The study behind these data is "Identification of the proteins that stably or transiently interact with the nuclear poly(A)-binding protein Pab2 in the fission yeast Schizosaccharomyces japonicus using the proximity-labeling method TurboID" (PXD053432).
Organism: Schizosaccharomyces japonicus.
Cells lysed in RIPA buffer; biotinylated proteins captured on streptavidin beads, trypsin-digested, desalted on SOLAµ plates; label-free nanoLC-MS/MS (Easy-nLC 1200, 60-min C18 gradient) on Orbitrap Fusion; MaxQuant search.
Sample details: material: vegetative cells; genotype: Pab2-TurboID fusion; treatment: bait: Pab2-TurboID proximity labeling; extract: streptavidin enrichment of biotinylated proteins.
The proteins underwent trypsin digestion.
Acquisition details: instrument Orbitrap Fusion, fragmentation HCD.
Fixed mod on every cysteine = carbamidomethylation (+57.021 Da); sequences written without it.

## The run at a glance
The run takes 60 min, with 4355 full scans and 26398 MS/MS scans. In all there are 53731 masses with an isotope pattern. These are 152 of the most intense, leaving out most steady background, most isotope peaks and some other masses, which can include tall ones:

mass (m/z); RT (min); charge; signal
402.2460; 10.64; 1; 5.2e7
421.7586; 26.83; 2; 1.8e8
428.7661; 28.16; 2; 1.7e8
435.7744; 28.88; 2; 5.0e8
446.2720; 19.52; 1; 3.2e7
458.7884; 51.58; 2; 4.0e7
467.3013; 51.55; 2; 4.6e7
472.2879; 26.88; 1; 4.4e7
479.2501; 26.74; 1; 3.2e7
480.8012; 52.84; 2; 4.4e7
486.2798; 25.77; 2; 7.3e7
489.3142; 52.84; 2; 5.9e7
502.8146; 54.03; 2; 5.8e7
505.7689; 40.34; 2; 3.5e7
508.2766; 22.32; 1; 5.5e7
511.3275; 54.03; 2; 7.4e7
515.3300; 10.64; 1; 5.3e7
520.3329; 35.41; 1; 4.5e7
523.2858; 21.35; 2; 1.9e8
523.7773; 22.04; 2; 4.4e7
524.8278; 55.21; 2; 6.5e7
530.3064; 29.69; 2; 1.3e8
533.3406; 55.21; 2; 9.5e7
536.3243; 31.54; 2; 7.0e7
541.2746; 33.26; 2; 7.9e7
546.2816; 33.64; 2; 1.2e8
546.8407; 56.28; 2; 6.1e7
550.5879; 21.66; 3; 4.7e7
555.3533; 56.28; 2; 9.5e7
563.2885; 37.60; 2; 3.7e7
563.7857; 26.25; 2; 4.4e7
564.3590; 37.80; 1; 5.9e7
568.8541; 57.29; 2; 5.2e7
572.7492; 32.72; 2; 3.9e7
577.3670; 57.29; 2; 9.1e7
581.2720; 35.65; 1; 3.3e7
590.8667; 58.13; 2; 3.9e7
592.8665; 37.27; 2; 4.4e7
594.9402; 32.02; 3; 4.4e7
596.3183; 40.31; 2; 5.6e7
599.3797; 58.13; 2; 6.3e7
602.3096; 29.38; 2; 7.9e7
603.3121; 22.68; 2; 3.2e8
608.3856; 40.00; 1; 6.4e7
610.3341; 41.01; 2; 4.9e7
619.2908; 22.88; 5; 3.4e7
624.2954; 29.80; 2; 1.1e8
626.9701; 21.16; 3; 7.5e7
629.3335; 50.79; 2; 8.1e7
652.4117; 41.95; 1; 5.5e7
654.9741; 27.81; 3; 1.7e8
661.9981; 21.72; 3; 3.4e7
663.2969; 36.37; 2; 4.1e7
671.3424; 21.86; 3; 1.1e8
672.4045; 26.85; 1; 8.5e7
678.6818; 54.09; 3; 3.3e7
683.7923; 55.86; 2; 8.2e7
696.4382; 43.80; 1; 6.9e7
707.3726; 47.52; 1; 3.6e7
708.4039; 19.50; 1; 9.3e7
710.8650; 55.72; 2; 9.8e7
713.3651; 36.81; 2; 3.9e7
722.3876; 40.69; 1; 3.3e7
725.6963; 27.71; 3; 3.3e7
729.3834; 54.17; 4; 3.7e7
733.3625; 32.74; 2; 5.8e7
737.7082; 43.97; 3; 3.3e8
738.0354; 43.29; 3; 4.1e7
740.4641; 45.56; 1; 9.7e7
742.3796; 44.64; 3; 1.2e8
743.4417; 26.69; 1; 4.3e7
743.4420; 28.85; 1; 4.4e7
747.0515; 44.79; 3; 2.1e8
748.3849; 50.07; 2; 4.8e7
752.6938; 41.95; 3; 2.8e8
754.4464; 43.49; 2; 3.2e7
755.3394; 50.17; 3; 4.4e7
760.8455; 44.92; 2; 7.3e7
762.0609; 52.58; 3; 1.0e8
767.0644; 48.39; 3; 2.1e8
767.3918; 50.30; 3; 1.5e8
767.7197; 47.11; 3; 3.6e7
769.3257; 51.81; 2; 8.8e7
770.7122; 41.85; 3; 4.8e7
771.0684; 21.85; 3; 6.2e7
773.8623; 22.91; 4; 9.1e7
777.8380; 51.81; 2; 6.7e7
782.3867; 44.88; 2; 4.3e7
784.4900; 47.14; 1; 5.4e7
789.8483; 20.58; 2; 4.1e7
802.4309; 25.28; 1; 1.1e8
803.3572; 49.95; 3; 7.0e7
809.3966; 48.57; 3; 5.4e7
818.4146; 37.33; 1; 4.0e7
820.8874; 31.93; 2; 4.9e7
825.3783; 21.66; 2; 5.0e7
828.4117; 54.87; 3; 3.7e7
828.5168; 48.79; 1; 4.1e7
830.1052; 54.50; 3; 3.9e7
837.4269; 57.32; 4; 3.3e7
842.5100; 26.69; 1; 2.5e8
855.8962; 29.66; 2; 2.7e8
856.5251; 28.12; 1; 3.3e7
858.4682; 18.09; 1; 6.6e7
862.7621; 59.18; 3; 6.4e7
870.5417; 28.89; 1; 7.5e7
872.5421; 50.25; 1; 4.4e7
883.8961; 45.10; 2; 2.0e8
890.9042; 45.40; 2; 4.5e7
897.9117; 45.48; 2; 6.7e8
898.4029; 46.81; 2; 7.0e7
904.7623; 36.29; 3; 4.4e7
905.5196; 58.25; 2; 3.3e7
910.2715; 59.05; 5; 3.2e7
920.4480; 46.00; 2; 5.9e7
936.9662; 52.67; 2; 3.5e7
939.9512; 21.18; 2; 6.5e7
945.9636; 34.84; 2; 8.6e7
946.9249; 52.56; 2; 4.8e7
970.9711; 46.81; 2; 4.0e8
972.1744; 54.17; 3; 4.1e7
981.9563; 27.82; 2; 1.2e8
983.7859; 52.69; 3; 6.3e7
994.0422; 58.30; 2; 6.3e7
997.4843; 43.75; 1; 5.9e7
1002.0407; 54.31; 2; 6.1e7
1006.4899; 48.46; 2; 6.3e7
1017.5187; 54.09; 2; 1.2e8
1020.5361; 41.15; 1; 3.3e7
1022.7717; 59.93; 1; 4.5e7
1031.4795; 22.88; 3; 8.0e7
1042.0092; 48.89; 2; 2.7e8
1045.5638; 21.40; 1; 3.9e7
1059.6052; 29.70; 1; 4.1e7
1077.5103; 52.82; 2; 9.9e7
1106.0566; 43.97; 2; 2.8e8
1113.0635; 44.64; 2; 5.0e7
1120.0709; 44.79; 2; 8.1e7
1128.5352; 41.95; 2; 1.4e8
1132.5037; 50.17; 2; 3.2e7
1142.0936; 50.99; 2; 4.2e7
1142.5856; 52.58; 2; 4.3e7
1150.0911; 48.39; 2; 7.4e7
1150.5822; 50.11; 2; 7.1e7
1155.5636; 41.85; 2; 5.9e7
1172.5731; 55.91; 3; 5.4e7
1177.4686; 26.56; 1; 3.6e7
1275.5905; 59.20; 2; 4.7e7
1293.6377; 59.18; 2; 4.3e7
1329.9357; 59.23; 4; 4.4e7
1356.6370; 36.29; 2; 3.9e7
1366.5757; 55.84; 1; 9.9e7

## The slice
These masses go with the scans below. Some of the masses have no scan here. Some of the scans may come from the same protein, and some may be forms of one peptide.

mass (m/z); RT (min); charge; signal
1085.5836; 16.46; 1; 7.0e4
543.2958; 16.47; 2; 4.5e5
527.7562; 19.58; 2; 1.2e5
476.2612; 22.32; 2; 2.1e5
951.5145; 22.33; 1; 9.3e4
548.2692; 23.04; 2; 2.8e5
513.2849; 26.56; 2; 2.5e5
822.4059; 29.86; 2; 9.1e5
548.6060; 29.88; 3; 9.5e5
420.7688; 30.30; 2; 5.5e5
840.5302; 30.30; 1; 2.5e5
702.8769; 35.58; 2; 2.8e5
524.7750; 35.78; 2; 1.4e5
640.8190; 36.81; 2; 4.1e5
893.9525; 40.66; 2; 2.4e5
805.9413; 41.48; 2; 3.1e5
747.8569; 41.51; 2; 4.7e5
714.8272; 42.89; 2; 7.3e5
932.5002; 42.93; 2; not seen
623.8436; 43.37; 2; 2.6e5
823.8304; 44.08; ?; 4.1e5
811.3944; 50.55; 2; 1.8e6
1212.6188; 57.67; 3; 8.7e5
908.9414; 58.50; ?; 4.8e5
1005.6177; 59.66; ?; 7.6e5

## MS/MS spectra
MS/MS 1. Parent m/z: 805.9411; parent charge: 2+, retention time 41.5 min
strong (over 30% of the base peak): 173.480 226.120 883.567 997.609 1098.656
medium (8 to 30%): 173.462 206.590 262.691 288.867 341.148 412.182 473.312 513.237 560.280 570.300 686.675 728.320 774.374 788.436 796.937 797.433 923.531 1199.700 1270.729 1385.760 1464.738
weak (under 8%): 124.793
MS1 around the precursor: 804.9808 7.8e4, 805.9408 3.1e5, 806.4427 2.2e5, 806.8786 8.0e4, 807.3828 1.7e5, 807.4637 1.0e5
Sequence: PQDATTNPSLILAAAK
Certainty: 90%
Identified fragments: b2 (226.12), b3 (341.15), b4 (412.18), y5 (473.31), b5 (513.24), b7 (728.32), p-H2O 2+ (796.94), p-NH3 2+ (797.43), y9 (883.57), y10 (997.61), y11 (1098.66), y12 (1199.70), y13 (1270.73), y14 (1385.76)

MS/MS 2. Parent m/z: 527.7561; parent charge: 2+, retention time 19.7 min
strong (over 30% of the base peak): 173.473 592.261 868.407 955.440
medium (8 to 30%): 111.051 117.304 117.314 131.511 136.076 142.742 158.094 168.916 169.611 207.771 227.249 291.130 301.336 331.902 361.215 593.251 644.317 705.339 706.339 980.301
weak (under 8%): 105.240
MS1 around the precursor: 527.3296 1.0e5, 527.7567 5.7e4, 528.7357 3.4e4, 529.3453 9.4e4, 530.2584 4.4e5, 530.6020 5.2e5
Sequence: VSYLNDESK
Certainty: 99%
Identified fragments: immonium Y (136.08), y5 (592.26), y6 (705.34), y7 (868.41), y8 (955.44)

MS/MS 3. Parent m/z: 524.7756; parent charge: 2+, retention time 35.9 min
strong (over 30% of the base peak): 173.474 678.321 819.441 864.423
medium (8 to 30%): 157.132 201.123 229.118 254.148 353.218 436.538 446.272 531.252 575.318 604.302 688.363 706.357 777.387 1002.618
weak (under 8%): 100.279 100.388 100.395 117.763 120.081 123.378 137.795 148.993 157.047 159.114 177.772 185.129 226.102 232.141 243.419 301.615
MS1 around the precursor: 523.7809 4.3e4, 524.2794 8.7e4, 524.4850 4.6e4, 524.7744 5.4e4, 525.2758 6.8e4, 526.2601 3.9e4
Sequence: ALSVFSPDGR
Certainty: 99%
Identified fragments: immonium F (120.08), a2 (157.13), b2 (185.13), y2 (232.14), b3-H2O (254.15), b4-H2O (353.22), y5 (531.25), y6 (678.32), y7 (777.39), y8 (864.42)

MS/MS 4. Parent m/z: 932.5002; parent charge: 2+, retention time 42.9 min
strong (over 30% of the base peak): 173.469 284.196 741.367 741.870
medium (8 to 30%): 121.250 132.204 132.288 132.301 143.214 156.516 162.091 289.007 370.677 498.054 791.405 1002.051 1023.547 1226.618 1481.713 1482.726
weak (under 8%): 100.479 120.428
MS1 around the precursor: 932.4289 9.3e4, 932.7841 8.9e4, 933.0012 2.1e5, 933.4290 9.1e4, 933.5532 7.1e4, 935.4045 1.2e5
Sequence: GLLVPSATTDNELQHLR
Certainty: 60%
Also possible: other (40%)
Identified fragments: b3 (284.20), y13 2+ (741.37), y10 (1226.62), y13 (1481.71), y13 isotope (1482.73)

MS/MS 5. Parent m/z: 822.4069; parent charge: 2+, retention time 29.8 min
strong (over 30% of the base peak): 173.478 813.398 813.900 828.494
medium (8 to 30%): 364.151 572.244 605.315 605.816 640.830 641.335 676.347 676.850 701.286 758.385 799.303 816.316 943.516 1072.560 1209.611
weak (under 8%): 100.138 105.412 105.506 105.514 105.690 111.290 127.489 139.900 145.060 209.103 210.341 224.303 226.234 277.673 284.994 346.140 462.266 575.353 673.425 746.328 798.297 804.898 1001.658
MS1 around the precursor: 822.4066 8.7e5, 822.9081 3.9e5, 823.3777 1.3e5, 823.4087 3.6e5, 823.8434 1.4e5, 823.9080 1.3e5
Sequence: EYAAHEDPGVLSVTR
Certainty: 99%
Identified fragments: AH internal (209.10), b3-H2O (346.14), b3 (364.15), y4 (462.27), b5 (572.24), y5 (575.35), y11 2+ (605.32), y11 2+ isotope (605.82), y12 2+ (640.83), y12 2+ isotope (641.34), y13 2+ (676.35), y13 2+ isotope (676.85), b6 (701.29), b7-H2O (798.30), p-H2O 2+ (813.40), p-NH3 2+ (813.90), b7 (816.32), y8 (828.49), y9 (943.52), y10 (1072.56), y11 (1209.61)

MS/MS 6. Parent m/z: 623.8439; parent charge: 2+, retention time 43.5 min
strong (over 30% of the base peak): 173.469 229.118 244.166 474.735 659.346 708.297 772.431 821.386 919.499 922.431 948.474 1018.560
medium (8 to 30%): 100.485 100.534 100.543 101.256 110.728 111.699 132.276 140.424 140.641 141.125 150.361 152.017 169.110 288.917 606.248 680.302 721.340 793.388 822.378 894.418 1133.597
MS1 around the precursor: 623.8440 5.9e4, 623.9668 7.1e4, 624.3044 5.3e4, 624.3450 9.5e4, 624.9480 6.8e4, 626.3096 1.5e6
Sequence: IDVFLEQVQR
Certainty: 95%
Identified fragments: b2 (229.12), y5 (659.35), y6 (772.43), y7 (919.50), y8 (1018.56), y9 (1133.60)

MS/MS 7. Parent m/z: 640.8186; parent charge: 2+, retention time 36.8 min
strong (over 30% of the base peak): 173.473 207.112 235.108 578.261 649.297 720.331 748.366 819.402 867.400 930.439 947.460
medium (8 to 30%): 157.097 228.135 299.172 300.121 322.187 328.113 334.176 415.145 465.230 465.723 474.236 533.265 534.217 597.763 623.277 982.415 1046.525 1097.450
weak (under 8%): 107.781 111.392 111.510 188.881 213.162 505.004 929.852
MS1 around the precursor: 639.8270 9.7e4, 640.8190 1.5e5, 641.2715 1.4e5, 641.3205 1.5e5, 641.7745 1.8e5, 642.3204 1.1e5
Sequence: SFVQAVACAEAK
Certainty: 99%
Identified fragments: a2 (207.11), VQ internal (228.14), b2 (235.11), VQA internal (299.17), b3 (334.18), y9-H2O 2+ (465.23), y9-NH3 2+ (465.72), y9 2+ (474.24), y5 (578.26), y6 (649.30), y7 (748.37), y8 (819.40), y9-NH3 (930.44), y9 (947.46), y10 (1046.53)

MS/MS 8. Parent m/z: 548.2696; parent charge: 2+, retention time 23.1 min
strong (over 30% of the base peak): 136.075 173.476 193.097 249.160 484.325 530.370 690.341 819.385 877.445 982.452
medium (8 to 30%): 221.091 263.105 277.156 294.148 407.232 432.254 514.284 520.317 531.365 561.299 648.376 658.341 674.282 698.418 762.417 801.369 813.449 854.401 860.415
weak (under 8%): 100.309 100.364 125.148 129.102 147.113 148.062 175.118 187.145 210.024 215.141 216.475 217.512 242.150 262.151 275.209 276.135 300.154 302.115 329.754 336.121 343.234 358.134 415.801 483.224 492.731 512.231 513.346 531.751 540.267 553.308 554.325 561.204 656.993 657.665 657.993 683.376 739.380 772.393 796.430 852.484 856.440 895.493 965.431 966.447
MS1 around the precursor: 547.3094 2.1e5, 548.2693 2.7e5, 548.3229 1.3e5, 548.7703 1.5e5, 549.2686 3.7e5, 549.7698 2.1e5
Sequence: LYEEEGISR
Certainty: 99%
Identified fragments: immonium Y (136.08), y1 (175.12), a2 (249.16), y2 (262.15), b2 (277.16), EGI internal (300.15), y4 (432.25), y5 (561.30), y6 (690.34), y7-H2O (801.37), y7 (819.39), y8-NH3 (965.43), y8 (982.45)
Another precursor seems to contribute: GYDNQIIM(ox)K, 2+, precursor 549.27. Ions: y1 (147.11), b2 (221.09), y2 (294.15), b3 (336.12), y3 (407.23), y4 (520.32), y5 (648.38), y6 (762.42), y7 (877.45)

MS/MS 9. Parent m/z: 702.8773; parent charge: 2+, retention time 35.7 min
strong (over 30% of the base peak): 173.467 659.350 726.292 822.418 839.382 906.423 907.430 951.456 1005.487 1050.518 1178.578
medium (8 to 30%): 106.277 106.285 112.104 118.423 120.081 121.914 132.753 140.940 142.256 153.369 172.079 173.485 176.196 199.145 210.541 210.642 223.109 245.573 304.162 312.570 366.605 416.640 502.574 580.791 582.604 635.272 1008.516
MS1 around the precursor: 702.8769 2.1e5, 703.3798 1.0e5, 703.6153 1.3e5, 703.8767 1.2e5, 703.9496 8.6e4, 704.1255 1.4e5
Sequence: LLQVEYGQEAVR
Certainty: 90%
Identified fragments: y10-H2O 2+ (580.79), y6 (659.35), y7 (822.42), y8 (951.46), y9 (1050.52), y10 (1178.58)

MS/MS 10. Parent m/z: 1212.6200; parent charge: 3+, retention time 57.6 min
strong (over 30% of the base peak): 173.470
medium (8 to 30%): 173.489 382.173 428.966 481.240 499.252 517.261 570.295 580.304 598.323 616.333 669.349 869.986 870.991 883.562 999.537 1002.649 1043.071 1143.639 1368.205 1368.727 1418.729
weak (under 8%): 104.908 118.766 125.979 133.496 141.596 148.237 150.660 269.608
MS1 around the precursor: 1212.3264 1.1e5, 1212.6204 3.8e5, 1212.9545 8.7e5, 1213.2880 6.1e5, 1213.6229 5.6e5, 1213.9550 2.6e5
Sequence: ASGTTVVADTGDFESIAQFKPQDATTNPSLILAAAK
Certainty: 60%
Also possible: other (40%)
Identified fragments: b6-H2O (499.25), b6 (517.26), b7-H2O (598.32), b7 (616.33), y17 2+ (869.99), y9 (883.56), y20 2+ (1043.07), y14-NH3 (1368.73)

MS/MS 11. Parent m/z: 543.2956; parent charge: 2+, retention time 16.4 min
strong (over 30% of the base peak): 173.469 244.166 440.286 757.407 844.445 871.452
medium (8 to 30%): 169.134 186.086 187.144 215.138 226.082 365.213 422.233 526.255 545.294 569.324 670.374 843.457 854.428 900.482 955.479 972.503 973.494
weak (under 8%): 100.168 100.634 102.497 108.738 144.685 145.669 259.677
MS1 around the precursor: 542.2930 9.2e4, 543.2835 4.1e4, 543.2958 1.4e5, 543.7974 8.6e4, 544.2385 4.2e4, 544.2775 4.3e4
Sequence: LTNSTEPVPK
Certainty: 99%
Identified fragments: a2 (187.14), b2 (215.14), y2 (244.17), y4 (440.29), y5 (569.32), y6 (670.37), y7 (757.41), y8-NH3 (854.43), y8 (871.45), y9-NH3 (955.48), y9 (972.50)

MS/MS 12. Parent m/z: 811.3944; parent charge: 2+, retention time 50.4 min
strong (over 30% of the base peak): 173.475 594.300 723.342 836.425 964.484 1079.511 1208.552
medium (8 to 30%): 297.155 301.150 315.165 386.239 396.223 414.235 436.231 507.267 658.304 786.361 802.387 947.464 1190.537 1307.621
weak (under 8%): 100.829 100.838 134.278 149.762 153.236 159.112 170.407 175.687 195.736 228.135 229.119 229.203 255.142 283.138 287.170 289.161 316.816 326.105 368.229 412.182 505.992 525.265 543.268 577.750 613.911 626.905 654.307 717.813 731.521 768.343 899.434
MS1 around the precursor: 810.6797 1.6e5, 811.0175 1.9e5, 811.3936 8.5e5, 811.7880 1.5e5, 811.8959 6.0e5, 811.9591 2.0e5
Sequence: LGGSVEDQIESAFNR
Certainty: 99%
Identified fragments: b3 (228.14), VE internal (229.12), a4 (287.17), y2 (289.16), b4-H2O (297.16), GGSV internal (301.15), b4 (315.17), a5 (386.24), b5-H2O (396.22), b5 (414.24), y3 (436.23), y4 (507.27), b6-H2O (525.27), y5 (594.30), b7 (658.30), y6 (723.34), b8 (786.36), p-H2O 2+ (802.39), y7 (836.43), y8-NH3 (947.46), y8 (964.48), y9 (1079.51), y10-H2O (1190.54), y10 (1208.55), y11 (1307.62)

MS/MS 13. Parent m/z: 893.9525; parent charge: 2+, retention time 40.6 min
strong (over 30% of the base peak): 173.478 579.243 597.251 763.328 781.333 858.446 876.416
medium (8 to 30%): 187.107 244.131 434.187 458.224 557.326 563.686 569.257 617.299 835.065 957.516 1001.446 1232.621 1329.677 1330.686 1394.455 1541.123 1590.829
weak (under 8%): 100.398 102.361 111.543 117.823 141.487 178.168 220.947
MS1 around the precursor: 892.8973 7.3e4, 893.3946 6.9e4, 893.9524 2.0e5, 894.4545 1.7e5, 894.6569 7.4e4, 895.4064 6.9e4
Sequence: SVGVDPSSTVPQPDFVR
Certainty: 90%
Identified fragments: b2 (187.11), b3 (244.13), b5 (458.22), y7 (858.45), y8 (957.52), y11 (1232.62), y12 (1329.68), y12 isotope (1330.69)

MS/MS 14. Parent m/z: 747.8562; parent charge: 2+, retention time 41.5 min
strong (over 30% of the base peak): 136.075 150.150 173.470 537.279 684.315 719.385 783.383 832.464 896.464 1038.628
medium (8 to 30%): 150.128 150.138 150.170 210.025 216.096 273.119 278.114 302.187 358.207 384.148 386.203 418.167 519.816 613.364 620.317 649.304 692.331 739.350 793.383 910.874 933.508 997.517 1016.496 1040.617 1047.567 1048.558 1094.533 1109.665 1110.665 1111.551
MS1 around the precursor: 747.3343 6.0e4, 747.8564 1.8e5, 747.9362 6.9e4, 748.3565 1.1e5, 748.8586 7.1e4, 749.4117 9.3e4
Sequence: YGYNTIVM(ox)GASFR
Certainty: 99%
Identified fragments: immonium Y (136.08), GAS internal (216.10), b3 (384.15), y5 (537.28), y6-CH4SO (620.32), y6 (684.32), y7-CH4SO (719.39), p-NH3 2+ (739.35), y7 (783.38), b7-H2O (793.38), y8-CH4SO (832.46), y8 (896.46), y9 (997.52), y10-NH3 (1094.53), y10 (1111.55)

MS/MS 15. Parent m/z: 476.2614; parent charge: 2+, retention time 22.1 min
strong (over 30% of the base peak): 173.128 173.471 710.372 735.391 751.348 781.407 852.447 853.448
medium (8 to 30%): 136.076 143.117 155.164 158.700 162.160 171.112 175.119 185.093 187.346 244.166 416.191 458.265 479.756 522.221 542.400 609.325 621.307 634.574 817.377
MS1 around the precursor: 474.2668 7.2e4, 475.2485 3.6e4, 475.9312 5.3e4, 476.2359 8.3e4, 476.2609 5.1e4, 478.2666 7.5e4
Sequence: VAATYEGIK
Certainty: 99%
Identified fragments: immonium Y (136.08), a2 (143.12), b2 (171.11), y5 (609.33), y6 (710.37), y7 (781.41), y8 (852.45)

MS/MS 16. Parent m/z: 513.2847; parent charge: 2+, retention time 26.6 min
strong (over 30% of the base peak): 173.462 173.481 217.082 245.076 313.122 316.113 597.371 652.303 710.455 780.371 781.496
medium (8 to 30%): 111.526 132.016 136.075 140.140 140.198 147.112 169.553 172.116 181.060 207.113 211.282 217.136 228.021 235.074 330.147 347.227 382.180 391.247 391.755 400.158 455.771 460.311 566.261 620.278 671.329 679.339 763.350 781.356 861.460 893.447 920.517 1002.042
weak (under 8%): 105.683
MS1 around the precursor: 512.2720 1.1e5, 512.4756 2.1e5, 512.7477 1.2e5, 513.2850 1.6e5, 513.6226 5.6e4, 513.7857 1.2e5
Sequence: DEAIHLTVK
Certainty: 99%
Identified fragments: y1 (147.11), a2 (217.08), b2 (245.08), b3 (316.11), y3 (347.23), y7 2+ (391.25), y8 2+ (455.77), y4 (460.31), b5 (566.26), y5 (597.37), b6 (679.34), y6 (710.46), y7 (781.50)

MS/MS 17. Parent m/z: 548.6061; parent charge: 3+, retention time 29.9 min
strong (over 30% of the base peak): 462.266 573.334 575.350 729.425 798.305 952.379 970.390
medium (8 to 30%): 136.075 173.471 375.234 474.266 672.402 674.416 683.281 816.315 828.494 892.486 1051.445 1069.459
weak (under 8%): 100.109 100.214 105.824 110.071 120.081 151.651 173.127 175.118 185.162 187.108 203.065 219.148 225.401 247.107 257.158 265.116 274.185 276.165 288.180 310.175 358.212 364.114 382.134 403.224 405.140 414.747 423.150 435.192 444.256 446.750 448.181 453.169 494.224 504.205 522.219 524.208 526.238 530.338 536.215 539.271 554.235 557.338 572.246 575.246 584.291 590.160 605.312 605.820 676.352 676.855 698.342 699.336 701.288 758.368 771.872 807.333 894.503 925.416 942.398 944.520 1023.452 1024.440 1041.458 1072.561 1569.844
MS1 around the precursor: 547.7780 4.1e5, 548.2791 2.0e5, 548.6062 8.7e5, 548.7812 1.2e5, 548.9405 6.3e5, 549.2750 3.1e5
Same neutral mass as scan 5, at another charge and at about the same time. Shared peaks include scan 5's b6, b7, y4, y5, y8, y10, y11 2+ and y13 2+.
Sequence: EYAAHEDPGVLSVTR
Certainty: 99%
Identified fragments: immonium H (110.07), immonium Y (136.08), y1 (175.12), SV internal (187.11), a2 (265.12), y2 (276.17), y5 2+ (288.18), y3-NH3 (358.21), y3 (375.23), HED internal (382.13), y8 2+ (414.75), b4 (435.19), y4-H2O (444.26), b8-H2O 2+ (448.18), y4 (462.27), b5-H2O (554.24), y5-H2O (557.34), b5 (572.25), y5 (575.35), y11 2+ (605.31), y6 (674.42), y13 2+ (676.35), y13 2+ isotope (676.86), b6-H2O (683.28), b6 (701.29), b7-H2O (798.31), b7 (816.32), y8 (828.49), a9 (942.40), b9-H2O (952.38), b9 (970.39), a10 (1041.46), b10-H2O (1051.45), b10 (1069.46), y10 (1072.56)

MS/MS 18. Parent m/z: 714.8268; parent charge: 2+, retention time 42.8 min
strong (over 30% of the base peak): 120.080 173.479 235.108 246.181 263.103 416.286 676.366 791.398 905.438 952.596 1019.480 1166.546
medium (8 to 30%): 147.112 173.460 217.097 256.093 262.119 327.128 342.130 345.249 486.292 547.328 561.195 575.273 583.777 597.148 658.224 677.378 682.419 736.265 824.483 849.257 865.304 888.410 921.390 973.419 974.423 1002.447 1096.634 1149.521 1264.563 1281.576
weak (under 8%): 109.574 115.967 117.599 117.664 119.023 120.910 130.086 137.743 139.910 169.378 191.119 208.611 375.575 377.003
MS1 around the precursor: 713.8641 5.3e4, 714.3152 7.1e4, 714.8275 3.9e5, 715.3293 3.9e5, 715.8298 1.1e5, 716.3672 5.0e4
Sequence: FDFNNDEMAVVK
Certainty: 99%
Identified fragments: immonium F (120.08), y1-NH3 (130.09), y1 (147.11), a2 (235.11), y2 (246.18), FN internal (262.12), b2 (263.10), y3 (345.25), y4 (416.29), y5 (547.33), y10 2+ (583.78), y6 (676.37), b6-NH3 (736.27), y7 (791.40), b7-NH3 (865.30), y8-NH3 (888.41), y8 (905.44), y9-NH3 (1002.45), y9 (1019.48), y10-NH3 (1149.52), y10 (1166.55), y11-NH3 (1264.56), y11 (1281.58)

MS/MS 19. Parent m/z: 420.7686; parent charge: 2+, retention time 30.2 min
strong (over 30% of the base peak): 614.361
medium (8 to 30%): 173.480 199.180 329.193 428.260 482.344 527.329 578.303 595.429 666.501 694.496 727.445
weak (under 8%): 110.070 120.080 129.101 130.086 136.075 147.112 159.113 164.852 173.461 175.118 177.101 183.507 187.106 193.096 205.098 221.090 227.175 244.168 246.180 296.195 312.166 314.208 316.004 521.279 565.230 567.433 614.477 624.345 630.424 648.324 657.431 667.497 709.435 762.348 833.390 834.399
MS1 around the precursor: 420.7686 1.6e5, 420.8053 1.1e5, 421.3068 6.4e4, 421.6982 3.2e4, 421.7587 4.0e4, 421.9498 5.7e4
Sequence: ILSVVPGR
Certainty: 99%
Identified fragments: SV-CO internal (159.11), y1 (175.12), SV internal (187.11), a2 (199.18), b2 (227.18), b3-H2O (296.20), y3-NH3 (312.17), b3 (314.21), y3 (329.19), y4 (428.26), y5 (527.33), y6 (614.36), y7-H2O (709.44), y7 (727.45)

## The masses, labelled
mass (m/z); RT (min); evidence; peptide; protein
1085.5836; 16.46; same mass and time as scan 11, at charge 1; LTNSTEPVPK; tal1
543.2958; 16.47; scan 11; LTNSTEPVPK; tal1
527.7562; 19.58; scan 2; VSYLNDESK; tal1
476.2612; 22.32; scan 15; VAATYEGIK; tal1
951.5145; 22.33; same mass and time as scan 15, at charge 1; VAATYEGIK; tal1
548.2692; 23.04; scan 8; LYEEEGISR; tal1
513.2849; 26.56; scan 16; DEAIHLTVK; pre6
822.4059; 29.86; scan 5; EYAAHEDPGVLSVTR; tal1
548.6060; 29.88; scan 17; EYAAHEDPGVLSVTR; tal1
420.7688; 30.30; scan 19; ILSVVPGR; tal1
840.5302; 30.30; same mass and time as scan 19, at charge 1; ILSVVPGR; tal1
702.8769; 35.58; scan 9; LLQVEYGQEAVR; pre6
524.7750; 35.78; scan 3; ALSVFSPDGR; pre6
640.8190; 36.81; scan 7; SFVQAVACAEAK; tal1
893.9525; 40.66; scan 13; SVGVDPSSTVPQPDFVR; mal3
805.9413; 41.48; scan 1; PQDATTNPSLILAAAK; tal1
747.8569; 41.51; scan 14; YGYNTIVM(ox)GASFR; tal1
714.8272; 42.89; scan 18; FDFNNDEMAVVK; tal1
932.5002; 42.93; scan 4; GLLVPSATTDNELQHLR (uncertain); tif6, if the peptide is right
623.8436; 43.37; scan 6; IDVFLEQVQR; mal3
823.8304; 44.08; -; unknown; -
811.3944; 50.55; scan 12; LGGSVEDQIESAFNR; tal1
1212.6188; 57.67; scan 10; ASGTTVVADTGDFESIAQFKPQDATTNPSLILAAAK (uncertain); tal1, if the peptide is right
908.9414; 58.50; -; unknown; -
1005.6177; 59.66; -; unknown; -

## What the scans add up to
- Scans 1, 2, 5, 7, 8, 11, 12, 14, 15, 17, 18 and 19: 11 peptides of Transaldolase (tal1, B6K6D4). These scans cover residues 30-45, 63-77, 86-93, 119-127, 134-142, 161-172, 194-208, 216-228, 252-261, 276-284 and 287-298 of its 322 residues. Scan 10 may belong here too.
- Scans 3, 9 and 16: 3 peptides of Proteasome subunit alpha type (pre6, B6K6H4). These scans cover residues 7-28 and 185-193 of its 258 residues.
- Scans 6 and 13: 2 peptides of EB1 family Mal3 (mal3, B6JZK5). These scans cover residues 233-242 and 306-322 of its 339 residues.